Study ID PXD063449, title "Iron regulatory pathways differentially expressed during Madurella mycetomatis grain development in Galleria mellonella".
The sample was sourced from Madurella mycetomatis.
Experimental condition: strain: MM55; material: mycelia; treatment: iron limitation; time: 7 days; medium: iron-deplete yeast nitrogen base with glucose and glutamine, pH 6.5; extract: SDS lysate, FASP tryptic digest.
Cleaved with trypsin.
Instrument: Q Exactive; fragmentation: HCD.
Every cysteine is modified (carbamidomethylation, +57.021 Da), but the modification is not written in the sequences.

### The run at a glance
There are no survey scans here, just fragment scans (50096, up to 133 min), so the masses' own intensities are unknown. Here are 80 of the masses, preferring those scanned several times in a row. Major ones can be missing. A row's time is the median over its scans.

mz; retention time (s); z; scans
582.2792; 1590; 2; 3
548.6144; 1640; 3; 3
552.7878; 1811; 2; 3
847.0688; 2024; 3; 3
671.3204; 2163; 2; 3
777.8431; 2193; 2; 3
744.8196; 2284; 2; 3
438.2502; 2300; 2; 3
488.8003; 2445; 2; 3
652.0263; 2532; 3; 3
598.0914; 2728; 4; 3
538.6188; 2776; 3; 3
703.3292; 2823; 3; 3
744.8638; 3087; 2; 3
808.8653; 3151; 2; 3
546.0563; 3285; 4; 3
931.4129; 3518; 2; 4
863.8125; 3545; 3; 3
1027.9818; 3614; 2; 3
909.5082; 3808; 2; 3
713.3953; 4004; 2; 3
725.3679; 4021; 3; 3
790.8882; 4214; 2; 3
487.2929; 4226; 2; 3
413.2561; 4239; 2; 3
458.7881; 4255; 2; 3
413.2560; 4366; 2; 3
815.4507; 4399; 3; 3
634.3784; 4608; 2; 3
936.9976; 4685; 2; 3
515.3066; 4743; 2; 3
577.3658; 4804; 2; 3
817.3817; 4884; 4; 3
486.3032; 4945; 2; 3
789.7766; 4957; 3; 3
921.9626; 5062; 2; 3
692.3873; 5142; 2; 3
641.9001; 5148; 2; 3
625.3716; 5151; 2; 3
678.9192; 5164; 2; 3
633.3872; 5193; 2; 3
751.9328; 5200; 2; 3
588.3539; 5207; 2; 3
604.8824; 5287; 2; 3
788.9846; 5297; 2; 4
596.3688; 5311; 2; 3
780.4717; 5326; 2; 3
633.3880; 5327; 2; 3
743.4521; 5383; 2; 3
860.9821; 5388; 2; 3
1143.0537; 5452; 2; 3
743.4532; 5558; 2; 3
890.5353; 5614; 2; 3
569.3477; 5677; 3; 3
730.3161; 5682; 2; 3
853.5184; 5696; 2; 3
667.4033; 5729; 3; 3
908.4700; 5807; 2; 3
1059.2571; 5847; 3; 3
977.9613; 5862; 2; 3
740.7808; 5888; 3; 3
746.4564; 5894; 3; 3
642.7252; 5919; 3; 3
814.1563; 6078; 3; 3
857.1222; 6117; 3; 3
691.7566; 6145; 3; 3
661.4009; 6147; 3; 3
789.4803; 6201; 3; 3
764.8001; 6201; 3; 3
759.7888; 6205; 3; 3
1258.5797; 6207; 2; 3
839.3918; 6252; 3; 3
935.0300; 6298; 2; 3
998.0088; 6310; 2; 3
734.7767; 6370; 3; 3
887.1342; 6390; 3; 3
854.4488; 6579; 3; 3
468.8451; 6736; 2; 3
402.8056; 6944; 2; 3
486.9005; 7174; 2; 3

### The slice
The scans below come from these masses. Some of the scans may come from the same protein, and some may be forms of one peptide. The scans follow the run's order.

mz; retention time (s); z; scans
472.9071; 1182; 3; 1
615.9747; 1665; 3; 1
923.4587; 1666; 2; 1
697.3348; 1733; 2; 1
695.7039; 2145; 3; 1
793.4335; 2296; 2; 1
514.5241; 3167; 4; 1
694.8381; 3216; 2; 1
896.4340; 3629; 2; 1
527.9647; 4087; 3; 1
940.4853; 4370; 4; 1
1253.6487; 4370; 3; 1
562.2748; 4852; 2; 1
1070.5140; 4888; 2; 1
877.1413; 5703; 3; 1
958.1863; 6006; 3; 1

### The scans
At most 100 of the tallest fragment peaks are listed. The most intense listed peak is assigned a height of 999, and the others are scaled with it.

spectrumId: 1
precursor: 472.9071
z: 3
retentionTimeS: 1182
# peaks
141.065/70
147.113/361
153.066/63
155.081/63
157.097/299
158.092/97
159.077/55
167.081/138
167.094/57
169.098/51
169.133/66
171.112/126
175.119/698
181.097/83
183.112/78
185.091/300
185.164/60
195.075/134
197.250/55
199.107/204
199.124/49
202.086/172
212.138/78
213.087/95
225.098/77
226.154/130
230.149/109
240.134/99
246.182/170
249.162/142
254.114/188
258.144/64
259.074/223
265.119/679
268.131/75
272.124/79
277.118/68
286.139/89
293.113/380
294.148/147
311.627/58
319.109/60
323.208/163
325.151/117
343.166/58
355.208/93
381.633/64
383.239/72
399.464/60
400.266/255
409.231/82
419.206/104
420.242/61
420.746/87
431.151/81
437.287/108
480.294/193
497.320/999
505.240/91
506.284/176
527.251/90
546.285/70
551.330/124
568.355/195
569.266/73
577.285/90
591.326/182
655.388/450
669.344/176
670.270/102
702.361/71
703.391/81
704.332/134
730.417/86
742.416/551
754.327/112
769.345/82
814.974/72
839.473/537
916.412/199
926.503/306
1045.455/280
Matched peaks: [(175.119, "y1 +R"), (400.266, "y3 +PK"), (497.320, "y4 +P"), (249.162, "y4++"), (568.355, "y5 +A"), (655.388, "y6 +S"), (742.416, "y7 +S"), (839.473, "y8 +P"), (420.242, "y8++"), (926.503, "y9 +S"), (293.113, "b2 +YE"), (158.092, "y1-NH3"), (383.239, "y3-NH3"), (480.294, "y4-NH3"), (551.330, "y5-NH3"), (265.119, "a2"), (141.065, "int. SA-H2O"), (157.097, "int. PS-CO"), (159.077, "int. SA"), (167.081, "int. PS-H2O"), (169.098, "int. AP"), (171.112, "int. TP-CO"), (181.097, "int. TP-H2O"), (185.091, "int. PS"), (199.107, "int. TP"), (226.154, "int. PK"), (254.114, "int. SPS-H2O"), (268.131, "int. TPS-H2O"), (272.124, "int. SPS"), (286.139, "int. TPS"), (323.208, "int. PPK")]
Top candidate: YETPSPSSAPPKR, confident
Source protein: Acetolactate synthase small subunit, mitochondrial (MMYC01_201401, A0A175WCH9)

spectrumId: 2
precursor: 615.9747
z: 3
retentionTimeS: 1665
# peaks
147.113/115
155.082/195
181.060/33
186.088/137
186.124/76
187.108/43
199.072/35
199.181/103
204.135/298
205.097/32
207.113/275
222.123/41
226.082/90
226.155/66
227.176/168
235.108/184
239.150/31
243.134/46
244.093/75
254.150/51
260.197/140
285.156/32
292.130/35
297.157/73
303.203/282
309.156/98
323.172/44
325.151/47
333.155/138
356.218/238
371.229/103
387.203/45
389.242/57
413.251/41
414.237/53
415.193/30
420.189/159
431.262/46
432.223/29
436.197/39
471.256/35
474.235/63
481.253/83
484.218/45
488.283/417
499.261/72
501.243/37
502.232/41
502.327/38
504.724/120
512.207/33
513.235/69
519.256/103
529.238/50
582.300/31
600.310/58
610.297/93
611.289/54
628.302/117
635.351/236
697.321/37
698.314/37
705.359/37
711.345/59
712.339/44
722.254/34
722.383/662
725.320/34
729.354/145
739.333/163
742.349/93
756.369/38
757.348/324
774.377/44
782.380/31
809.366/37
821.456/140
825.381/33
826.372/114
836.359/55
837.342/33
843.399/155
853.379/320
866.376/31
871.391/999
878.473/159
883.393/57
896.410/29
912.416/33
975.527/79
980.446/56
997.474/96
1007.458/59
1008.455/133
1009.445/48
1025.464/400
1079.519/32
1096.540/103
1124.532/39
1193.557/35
Matched peaks: [(147.113, "y1 +K"), (204.135, "y2 +G"), (303.203, "y3 +V"), (431.262, "y4 +Q"), (488.283, "y5 +G"), (635.351, "y6 +F"), (722.383, "y7 +S"), (821.456, "y8 +V"), (878.473, "y9 +G"), (975.527, "y10 +P"), (244.093, "b2 +EN"), (499.261, "b4 +VR"), (628.302, "b5 +E"), (757.348, "b6 +E"), (871.391, "b7 +N"), (436.197, "b7++"), (1025.464, "b9 +PG"), (513.235, "b9++"), (1124.532, "b10 +V"), (186.124, "y2-H2O"), (187.108, "y2-NH3"), (413.251, "y4-H2O"), (414.237, "y4-NH3"), (471.256, "y5-NH3"), (705.359, "y7-NH3"), (226.082, "b2-H2O"), (325.151, "b3-H2O"), (481.253, "b4-H2O"), (739.333, "b6-H2O"), (853.379, "b7-H2O"), (1007.458, "b9-H2O"), (504.724, "b9-NH3++"), (1193.557, "b11-H2O"), (600.310, "a5"), (729.354, "a6"), (843.399, "a7"), (997.474, "a9"), (1096.540, "a10"), (610.297, "prec-NH3+++"), (155.082, "int. PG"), (186.088, "int. GQ"), (205.097, "int. FG"), (207.113, "int. SF-CO"), (235.108, "int. SF"), (254.150, "int. PGV"), (285.156, "int. GQV"), (292.130, "int. SFG"), (333.155, "int. FGQ"), (415.193, "int. REE"), (420.189, "int. SFGQ"), (432.223, "int. FGQV"), (529.238, "int. REEN")]
Top candidate: ENVREENPGVSFGQVGK, confident
Source protein: Non-histone chromosomal protein 6 (MMYC01_201043, A0A175WDV3)

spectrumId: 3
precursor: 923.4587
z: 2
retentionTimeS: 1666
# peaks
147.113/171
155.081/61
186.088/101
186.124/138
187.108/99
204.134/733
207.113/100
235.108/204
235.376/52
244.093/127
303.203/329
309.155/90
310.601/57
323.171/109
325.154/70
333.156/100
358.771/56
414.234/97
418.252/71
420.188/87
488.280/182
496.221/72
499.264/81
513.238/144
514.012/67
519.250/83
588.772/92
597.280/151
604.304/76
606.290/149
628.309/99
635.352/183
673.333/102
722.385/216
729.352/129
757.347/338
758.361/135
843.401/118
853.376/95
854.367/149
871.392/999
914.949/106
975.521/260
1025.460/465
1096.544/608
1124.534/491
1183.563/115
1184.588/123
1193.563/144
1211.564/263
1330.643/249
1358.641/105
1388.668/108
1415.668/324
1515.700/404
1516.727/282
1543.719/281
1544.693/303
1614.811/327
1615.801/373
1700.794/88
The same neutral mass as scan 2, in a different charge state and at about the same time. Shared peaks include scan 2's b10, y1, y2, y3, y5, y6, y7 and y10.
Matched peaks: [(147.113, "y1 +K"), (204.134, "y2 +G"), (303.203, "y3 +V"), (488.280, "y5 +GQ"), (635.352, "y6 +F"), (722.385, "y7 +S"), (975.521, "y10 +PGV"), (244.093, "b2 +EN"), (499.264, "b4 +VR"), (628.309, "b5 +E"), (757.347, "b6 +E"), (871.392, "b7 +N"), (1025.460, "b9 +PG"), (513.238, "b9++"), (1124.534, "b10 +V"), (1211.564, "b11 +S"), (606.290, "b11++"), (1358.641, "b12 +F"), (1415.668, "b13 +G"), (1543.719, "b14 +Q"), (186.124, "y2-H2O"), (187.108, "y2-NH3"), (414.234, "y4-NH3"), (1330.643, "y13-NH3"), (325.154, "b3-H2O"), (853.376, "b7-H2O"), (854.367, "b7-NH3"), (1193.563, "b11-H2O"), (597.280, "b11-H2O++"), (729.352, "a6"), (843.401, "a7"), (1096.544, "a10"), (914.949, "prec-NH3++"), (155.081, "int. PG"), (186.088, "int. GQ"), (207.113, "int. SF-CO"), (235.108, "int. SF"), (333.156, "int. FGQ"), (420.188, "int. SFGQ")]
Top candidate: ENVREENPGVSFGQVGK, confident
Source protein: Non-histone chromosomal protein 6 (MMYC01_201043, A0A175WDV3)

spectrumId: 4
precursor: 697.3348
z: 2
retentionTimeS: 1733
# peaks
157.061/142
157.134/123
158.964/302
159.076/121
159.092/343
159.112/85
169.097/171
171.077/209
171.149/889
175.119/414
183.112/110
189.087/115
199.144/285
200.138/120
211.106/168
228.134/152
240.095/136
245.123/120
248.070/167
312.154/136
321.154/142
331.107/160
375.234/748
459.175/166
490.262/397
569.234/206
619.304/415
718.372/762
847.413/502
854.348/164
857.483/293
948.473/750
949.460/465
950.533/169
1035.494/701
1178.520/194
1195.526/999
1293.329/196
Matched peaks: [(175.119, "y1 +R"), (375.234, "y3 +LS"), (490.262, "y4 +D"), (619.304, "y5 +E"), (718.372, "y6 +V"), (847.413, "y7 +E"), (1035.494, "y9 +ST"), (1195.526, "y10 +C"), (199.144, "b2 +VV"), (245.123, "y2-NH3"), (171.149, "a2"), (171.077, "int. ST-H2O"), (189.087, "int. ST"), (248.070, "int. CS")]
Top candidate: VVCSTEVEDLSR, confident
Source protein: Acetolactate synthase small subunit, mitochondrial (MMYC01_201401, A0A175WCH9)

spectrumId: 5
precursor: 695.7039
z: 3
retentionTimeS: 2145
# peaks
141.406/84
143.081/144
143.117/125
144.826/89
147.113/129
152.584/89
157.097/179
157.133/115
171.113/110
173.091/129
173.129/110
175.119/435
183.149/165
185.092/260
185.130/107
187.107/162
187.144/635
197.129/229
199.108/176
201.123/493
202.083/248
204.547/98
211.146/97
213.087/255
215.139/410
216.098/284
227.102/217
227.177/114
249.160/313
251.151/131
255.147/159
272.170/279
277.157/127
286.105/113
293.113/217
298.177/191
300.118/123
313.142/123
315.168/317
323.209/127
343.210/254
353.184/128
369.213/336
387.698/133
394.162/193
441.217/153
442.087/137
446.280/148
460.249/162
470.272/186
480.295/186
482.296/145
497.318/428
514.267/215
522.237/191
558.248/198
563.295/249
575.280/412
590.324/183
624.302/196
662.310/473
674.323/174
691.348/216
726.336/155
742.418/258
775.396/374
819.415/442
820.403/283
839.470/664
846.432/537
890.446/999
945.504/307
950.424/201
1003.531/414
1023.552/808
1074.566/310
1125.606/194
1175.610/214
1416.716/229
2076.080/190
Against scan 1, the neutral mass is about 668.39 Da heavier. The peaks in common include that scan's y1, y4, y4++, y7 and y8.
Matched peaks: [(175.119, "y1 +R"), (497.318, "y4 +PPK"), (249.160, "y4++"), (742.418, "y7 +SSA"), (839.470, "y8 +P"), (1023.552, "y10 +PS"), (1416.716, "y13 +YET"), (143.081, "b2 +AA"), (480.295, "y4-NH3")]
Top candidate: AAVSNILYETPSPSSAPPKR, probable
Source protein: Acetolactate synthase small subunit, mitochondrial (MMYC01_201401, A0A175WCH9)

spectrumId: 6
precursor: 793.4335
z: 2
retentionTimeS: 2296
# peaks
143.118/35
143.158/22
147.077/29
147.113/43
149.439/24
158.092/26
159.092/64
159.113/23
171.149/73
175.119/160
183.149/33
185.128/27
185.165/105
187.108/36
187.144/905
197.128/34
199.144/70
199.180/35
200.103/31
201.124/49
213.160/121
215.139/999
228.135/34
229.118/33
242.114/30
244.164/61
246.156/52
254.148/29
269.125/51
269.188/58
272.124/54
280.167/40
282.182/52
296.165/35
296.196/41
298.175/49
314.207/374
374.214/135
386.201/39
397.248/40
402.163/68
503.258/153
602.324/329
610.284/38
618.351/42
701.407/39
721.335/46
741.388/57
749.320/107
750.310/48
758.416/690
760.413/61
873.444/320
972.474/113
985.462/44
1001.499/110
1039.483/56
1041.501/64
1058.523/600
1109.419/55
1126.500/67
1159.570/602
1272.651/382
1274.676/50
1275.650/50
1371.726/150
Matched peaks: [(175.119, "y1 +R"), (246.156, "y2 +A"), (374.214, "y3 +Q"), (503.258, "y4 +E"), (602.324, "y5 +V"), (758.416, "y7 +GV"), (873.444, "y8 +D"), (1001.499, "y9 +Q"), (1058.523, "y10 +G"), (1159.570, "y11 +T"), (1272.651, "y12 +L"), (1371.726, "y13 +V"), (215.139, "b2 +TI"), (314.207, "b3 +V"), (158.092, "y1-NH3"), (741.388, "y7-NH3"), (1041.501, "y10-NH3"), (197.128, "b2-H2O"), (296.196, "b3-H2O"), (187.144, "a2"), (171.149, "int. VV-CO"), (185.165, "int. IV-CO"), (199.144, "int. VV"), (200.103, "int. QA"), (201.124, "int. VE-CO"), (213.160, "int. IV"), (229.118, "int. VE"), (272.124, "int. DGV"), (402.163, "int. TGQD")]
Top candidate: TIVLTGQDGVVEQAR, confident
Source protein: Acetolactate synthase small subunit, mitochondrial (MMYC01_201401, A0A175WCH9)

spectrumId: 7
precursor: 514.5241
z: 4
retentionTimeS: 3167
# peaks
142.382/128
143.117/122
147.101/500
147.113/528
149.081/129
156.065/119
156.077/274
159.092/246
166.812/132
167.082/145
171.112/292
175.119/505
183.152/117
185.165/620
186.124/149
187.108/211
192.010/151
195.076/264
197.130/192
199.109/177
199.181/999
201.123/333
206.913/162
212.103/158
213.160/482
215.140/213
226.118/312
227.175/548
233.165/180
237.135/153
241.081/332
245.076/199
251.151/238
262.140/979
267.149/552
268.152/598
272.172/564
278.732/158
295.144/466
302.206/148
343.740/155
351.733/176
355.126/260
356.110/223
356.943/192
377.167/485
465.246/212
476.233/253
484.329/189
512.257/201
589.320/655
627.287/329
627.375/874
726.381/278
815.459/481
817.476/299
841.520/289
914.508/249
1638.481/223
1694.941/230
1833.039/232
Matched peaks: [(147.113, "y1 +K"), (262.140, "y2 +D"), (377.167, "y3 +D"), (476.233, "y4 +V"), (589.320, "y5 +L"), (726.381, "y6 +H"), (227.175, "b2 +IL"), (199.181, "a2"), (465.246, "int. HLVD")]
Top candidate: ILQEDIKLDNFHLVDDK, probable
Source protein: Uncharacterized protein (MMYC01_207561, A0A175W139)

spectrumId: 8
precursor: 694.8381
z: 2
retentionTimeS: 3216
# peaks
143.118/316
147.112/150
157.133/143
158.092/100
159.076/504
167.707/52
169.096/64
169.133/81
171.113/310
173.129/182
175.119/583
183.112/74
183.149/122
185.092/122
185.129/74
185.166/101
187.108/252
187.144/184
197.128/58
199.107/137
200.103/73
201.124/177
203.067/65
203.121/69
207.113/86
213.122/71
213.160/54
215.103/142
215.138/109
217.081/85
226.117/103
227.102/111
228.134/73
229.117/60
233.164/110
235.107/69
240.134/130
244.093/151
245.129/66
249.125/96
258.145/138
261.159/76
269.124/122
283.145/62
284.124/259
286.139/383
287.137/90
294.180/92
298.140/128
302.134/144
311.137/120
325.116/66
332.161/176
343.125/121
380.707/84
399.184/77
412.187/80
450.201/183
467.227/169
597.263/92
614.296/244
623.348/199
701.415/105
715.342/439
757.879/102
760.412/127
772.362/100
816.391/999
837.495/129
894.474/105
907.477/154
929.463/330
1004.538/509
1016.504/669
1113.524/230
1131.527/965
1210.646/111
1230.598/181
Matched peaks: [(175.119, "y1 +R"), (467.227, "y3 +YE"), (614.296, "y4 +F"), (715.342, "y5 +T"), (816.391, "y6 +T"), (1016.504, "y8 +SL"), (1131.527, "y9 +D"), (1230.598, "y10 +V"), (159.076, "b2 +SA"), (258.145, "b3 +V"), (158.092, "y1-NH3"), (287.137, "y2-NH3"), (450.201, "y3-NH3"), (597.263, "y4-NH3"), (1113.524, "y9-H2O"), (240.134, "b3-H2O"), (143.118, "int. AV-CO"), (171.113, "int. AV"), (173.129, "int. SL-CO"), (183.112, "int. SL-H2O"), (187.108, "int. VD-CO"), (187.144, "int. LT-CO"), (197.128, "int. LT-H2O"), (201.124, "int. SL"), (203.067, "int. DS"), (215.103, "int. VD"), (215.138, "int. LT"), (249.125, "int. TF"), (283.145, "int. FY-CO"), (284.124, "int. VDS-H2O"), (286.139, "int. AVD"), (302.134, "int. VDS"), (311.137, "int. FY"), (412.187, "int. TFY")]
Top candidate: SAVDSLTTFYER, confident
Source protein: Uncharacterized protein (MMYC01_207561, A0A175W139)

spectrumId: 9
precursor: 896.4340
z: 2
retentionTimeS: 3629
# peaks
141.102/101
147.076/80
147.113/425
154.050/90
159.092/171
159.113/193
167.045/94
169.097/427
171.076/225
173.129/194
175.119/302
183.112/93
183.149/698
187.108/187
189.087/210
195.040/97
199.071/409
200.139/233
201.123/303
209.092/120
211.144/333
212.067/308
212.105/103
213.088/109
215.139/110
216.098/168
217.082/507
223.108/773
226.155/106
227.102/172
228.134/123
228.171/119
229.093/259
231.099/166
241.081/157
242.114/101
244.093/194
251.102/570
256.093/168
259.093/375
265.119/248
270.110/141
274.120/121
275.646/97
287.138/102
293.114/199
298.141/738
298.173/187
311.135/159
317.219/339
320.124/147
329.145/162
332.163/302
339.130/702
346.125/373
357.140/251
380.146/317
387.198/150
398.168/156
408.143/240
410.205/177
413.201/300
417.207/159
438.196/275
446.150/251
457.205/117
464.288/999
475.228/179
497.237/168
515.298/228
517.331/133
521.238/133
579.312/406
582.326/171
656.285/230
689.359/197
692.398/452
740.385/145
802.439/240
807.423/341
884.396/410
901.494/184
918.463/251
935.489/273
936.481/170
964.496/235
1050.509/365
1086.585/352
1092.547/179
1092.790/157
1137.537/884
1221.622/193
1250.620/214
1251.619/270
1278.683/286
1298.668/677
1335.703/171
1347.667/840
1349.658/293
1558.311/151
Matched peaks: [(147.113, "y1 +K"), (317.219, "y3 +GI"), (464.288, "y4 +F"), (579.312, "y5 +D"), (692.398, "y6 +L"), (807.423, "y7 +D"), (935.489, "y8 +Q"), (1050.509, "y9 +D"), (1137.537, "y10 +S"), (1250.620, "y11 +L"), (1347.667, "y12 +P"), (187.108, "b2 +VS"), (918.463, "y8-NH3"), (169.097, "b2-H2O"), (298.141, "b3-H2O"), (159.113, "a2"), (320.124, "int. DFG"), (346.125, "int. SEE"), (413.201, "int. PLSD"), (446.150, "int. SDQD"), (656.285, "int. PLSDQD"), (1251.619, "y11 13C")]
Top candidate: VSEEPLSDQDLDFGIK, confident
Source protein: Uncharacterized protein (MMYC01_207561, A0A175W139)

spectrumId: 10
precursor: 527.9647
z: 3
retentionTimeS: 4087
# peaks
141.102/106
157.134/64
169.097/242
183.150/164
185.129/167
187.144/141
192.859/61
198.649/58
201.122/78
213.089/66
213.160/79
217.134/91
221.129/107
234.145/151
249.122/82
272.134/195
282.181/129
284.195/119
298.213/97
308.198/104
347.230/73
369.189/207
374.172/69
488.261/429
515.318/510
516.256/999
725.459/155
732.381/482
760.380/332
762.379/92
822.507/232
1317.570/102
Matched peaks: [(234.145, "y2 +SK"), (347.230, "y3 +L"), (515.318, "y5 +PA"), (725.459, "y7 +PI"), (822.507, "y8 +P"), (272.134, "b2 +RD"), (369.189, "b3 +P"), (516.256, "b4 +F"), (760.380, "b6 +PF"), (201.122, "y4-NH3++"), (488.261, "a4"), (732.381, "a6"), (141.102, "int. PA-CO"), (157.134, "int. AL-CO"), (169.097, "int. PA"), (185.129, "int. AL"), (213.089, "int. DP"), (282.181, "int. IPA"), (308.198, "int. PPI")]
Top candidate: RDPFPFPPIPALSK, confident
Source protein: Topoisomerase I damage affected protein 4 (MMYC01_209795, A0A175VQN8)

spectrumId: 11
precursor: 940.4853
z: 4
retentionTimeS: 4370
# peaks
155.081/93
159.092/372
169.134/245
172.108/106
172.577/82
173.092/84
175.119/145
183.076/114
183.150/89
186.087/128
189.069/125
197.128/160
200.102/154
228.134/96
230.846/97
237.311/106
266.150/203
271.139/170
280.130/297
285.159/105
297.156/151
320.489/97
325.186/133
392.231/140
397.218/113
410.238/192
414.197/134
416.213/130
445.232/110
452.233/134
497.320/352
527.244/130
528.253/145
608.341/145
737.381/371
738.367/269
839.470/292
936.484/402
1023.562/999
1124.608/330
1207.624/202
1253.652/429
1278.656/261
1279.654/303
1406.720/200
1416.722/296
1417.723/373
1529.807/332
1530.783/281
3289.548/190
Matched peaks: [(175.119, "y1 +R"), (497.320, "y4 +PPK"), (839.470, "y8"), (1023.562, "y10 +PS"), (1124.608, "y11 +T"), (1253.652, "y12 +E"), (1416.722, "y13 +Y"), (1529.807, "y14 +L"), (200.102, "b2 +QA"), (297.156, "b3 +P"), (410.238, "b4 +L"), (936.484, "b9"), (183.076, "b2-NH3"), (280.130, "b3-NH3"), (392.231, "b4-H2O"), (172.108, "a2"), (169.134, "int. PV-CO"), (197.128, "int. PV"), (228.134, "int. NI"), (266.150, "int. PPA"), (271.139, "int. AQA"), (452.233, "int. PPAW"), (527.244, "int. PVSDQ"), (159.092, "imm(W)"), (1417.723, "y13 13C")]
Top candidate: QAPLPVSDQPPAWSAQAAVSNILYETPSPSSAPPKR isolated at M+1, likely; else QAPLPVSDQPPAWSAQAAVSN(deam)ILYETPSPSSAPPKR, unlikely
The 1 Da shift has two readings: isotope or deamidation.
Source protein: Acetolactate synthase small subunit, mitochondrial (MMYC01_201401, A0A175WCH9)

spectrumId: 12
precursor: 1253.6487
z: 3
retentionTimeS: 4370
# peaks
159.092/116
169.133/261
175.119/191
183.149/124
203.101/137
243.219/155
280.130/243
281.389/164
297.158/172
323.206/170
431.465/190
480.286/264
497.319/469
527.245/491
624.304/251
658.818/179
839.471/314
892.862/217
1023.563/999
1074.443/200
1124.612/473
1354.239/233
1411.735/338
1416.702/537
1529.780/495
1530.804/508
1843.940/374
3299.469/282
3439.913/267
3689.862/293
Matched peaks: [(175.119, "y1 +R"), (497.319, "y4 +PPK"), (839.471, "y8"), (1023.563, "y10 +PS"), (1124.612, "y11 +T"), (1416.702, "y13 +YE"), (1529.780, "y14 +L"), (1843.940, "y17 +SNI"), (1411.735, "y27++"), (297.158, "b3 +QAP"), (480.286, "y4-NH3"), (280.130, "b3-NH3"), (323.206, "int. PPK"), (527.245, "int. PVSDQ"), (624.304, "int. PVSDQP"), (159.092, "imm(W)")]
Top candidate: QAPLPVSDQPPAWSAQAAVSNILYETPSPSSAPPKR isolated at M+1, probable
Source protein: Acetolactate synthase small subunit, mitochondrial (MMYC01_201401, A0A175WCH9)

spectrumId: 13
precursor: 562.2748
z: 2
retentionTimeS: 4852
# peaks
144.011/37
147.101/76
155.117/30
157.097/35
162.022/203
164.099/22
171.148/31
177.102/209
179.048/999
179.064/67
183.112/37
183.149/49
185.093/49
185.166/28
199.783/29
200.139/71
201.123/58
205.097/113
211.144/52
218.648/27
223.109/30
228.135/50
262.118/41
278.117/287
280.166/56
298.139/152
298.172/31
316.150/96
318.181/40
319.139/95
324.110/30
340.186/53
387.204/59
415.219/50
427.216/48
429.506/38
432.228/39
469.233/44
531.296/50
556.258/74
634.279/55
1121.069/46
Matched peaks: [(179.048, "y1 +C"), (278.117, "y2 +V"), (205.097, "b2 +GF"), (319.139, "b3 +N"), (432.228, "b4 +I"), (634.279, "b6 +DS"), (177.102, "a2"), (183.112, "int. SL-H2O"), (200.139, "int. NI-CO"), (201.123, "int. SL"), (228.135, "int. NI"), (262.118, "int. FN"), (298.139, "int. IDS-H2O"), (316.150, "int. IDS"), (415.219, "int. DSLV")]
Top candidate: GFNIDSLVVC, confident
Source protein: Acetolactate synthase small subunit, mitochondrial (MMYC01_201401, A0A175WCH9)

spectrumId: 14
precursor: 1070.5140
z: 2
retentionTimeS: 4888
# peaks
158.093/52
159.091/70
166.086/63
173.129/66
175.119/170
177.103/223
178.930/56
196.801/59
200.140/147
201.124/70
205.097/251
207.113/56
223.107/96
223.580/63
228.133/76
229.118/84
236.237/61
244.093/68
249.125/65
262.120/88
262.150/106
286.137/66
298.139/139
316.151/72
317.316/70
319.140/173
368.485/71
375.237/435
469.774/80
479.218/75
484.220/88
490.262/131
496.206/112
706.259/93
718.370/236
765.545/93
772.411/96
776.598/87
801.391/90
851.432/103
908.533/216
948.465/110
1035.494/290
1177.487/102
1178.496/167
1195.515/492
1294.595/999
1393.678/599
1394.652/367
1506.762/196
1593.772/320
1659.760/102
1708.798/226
Relative to scan 4, the neutral mass is about 746.36 Da heavier. Shared peaks include scan 4's y1, y3, y4, y6, y9 and y10. Shifted by that mass: that scan's y7 to 1593.772 (y14 here).
Matched peaks: [(175.119, "y1 +R"), (262.150, "y2 +S"), (375.237, "y3 +L"), (490.262, "y4 +D"), (718.370, "y6 +VE"), (948.465, "y8 +TE"), (1035.494, "y9 +S"), (1195.515, "y10 +C"), (1294.595, "y11 +V"), (1393.678, "y12 +V"), (1506.762, "y13 +L"), (1593.772, "y14 +S"), (1708.798, "y15 +D"), (205.097, "b2 +GF"), (319.140, "b3 +N"), (158.093, "y1-NH3"), (1178.496, "y10-NH3"), (177.103, "a2"), (173.129, "int. SL-CO"), (200.140, "int. NI-CO"), (201.124, "int. SL"), (228.133, "int. NI"), (229.118, "int. ID"), (262.120, "int. FN"), (298.139, "int. IDS-H2O"), (316.151, "int. IDS")]
Top candidate: GFNIDSLVVCSTEVEDLSR, confident
Source protein: Acetolactate synthase small subunit, mitochondrial (MMYC01_201401, A0A175WCH9)

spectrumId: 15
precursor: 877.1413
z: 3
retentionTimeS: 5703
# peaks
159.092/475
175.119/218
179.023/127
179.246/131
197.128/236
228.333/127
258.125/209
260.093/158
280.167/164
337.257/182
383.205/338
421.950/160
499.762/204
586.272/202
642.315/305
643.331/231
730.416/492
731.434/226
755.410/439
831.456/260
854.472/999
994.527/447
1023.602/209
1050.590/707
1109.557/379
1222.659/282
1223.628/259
Matched peaks: [(175.119, "y1 +R"), (730.416, "y7"), (831.456, "y8 +T"), (994.527, "y9 +Y"), (1109.557, "y10 +D"), (642.315, "b5"), (755.410, "b6 +L"), (854.472, "b7 +V"), (1050.590, "b9 +PV"), (197.128, "int. VP"), (258.125, "int. WA"), (383.205, "int. PVW"), (159.092, "imm(W)")]
Top candidate: RQLEDLVPVWAVLDYTGSALVQR isolated at M+1, probable
Source protein: Acetolactate synthase small subunit, mitochondrial (MMYC01_201401, A0A175WCH9)

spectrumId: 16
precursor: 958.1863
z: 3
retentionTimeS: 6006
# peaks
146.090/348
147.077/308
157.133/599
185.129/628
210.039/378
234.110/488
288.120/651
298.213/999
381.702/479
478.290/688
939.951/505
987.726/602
Matched peaks: [(478.290, "y3 +FRR"), (185.129, "b2 +AL"), (298.213, "b3 +L"), (157.133, "a2")]
Top candidate: ALLLSDIGGVCLATPEGALLELADFRR isolated at M+2, possible
Source protein: Uncharacterized protein (MMYC01_207561, A0A175W139), if the peptide is right

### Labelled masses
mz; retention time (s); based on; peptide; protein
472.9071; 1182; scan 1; YETPSPSSAPPKR; Acetolactate synthase small subunit, mitochondrial (A0A175WCH9)
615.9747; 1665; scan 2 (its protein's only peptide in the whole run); ENVREENPGVSFGQVGK; Non-histone chromosomal protein 6 (A0A175WDV3) (rests on one peptide)
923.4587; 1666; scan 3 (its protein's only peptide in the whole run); ENVREENPGVSFGQVGK; Non-histone chromosomal protein 6 (A0A175WDV3) (rests on one peptide)
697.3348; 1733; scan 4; VVCSTEVEDLSR; Acetolactate synthase small subunit, mitochondrial (A0A175WCH9)
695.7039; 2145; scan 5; AAVSNILYETPSPSSAPPKR; Acetolactate synthase small subunit, mitochondrial (A0A175WCH9)
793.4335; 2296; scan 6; TIVLTGQDGVVEQAR; Acetolactate synthase small subunit, mitochondrial (A0A175WCH9)
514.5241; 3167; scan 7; ILQEDIKLDNFHLVDDK; Uncharacterized protein (A0A175W139)
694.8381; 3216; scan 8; SAVDSLTTFYER; Uncharacterized protein (A0A175W139)
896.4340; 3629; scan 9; VSEEPLSDQDLDFGIK; Uncharacterized protein (A0A175W139)
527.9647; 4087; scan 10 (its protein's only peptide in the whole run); RDPFPFPPIPALSK; Topoisomerase I damage affected protein 4 (A0A175VQN8) (rests on one peptide)
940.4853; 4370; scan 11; QAPLPVSDQPPAWSAQAAVSNILYETPSPSSAPPKR isolated at M+1 (uncertain); Acetolactate synthase small subunit, mitochondrial (A0A175WCH9)
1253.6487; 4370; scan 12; QAPLPVSDQPPAWSAQAAVSNILYETPSPSSAPPKR isolated at M+1; Acetolactate synthase small subunit, mitochondrial (A0A175WCH9)
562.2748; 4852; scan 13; GFNIDSLVVC; Acetolactate synthase small subunit, mitochondrial (A0A175WCH9)
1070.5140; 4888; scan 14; GFNIDSLVVCSTEVEDLSR; Acetolactate synthase small subunit, mitochondrial (A0A175WCH9)
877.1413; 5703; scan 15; RQLEDLVPVWAVLDYTGSALVQR isolated at M+1; Acetolactate synthase small subunit, mitochondrial (A0A175WCH9)
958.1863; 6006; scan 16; ALLLSDIGGVCLATPEGALLELADFRR isolated at M+2 (uncertain); Uncharacterized protein (A0A175W139), if the peptide is right

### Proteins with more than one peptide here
- Scans 1, 4, 5, 6, 11, 12, 13, 14 and 15: 8 peptides of Acetolactate synthase small subunit, mitochondrial (MMYC01_201401, A0A175WCH9). These scans cover residues 52-87, 112-130 and 132-169 of its 323 residues.
- Scans 7, 8 and 9: 3 peptides of Uncharacterized protein (MMYC01_207561, A0A175W139). These scans cover residues 176-192 and 201-228 of its 243 residues. Scan 16 may belong here too.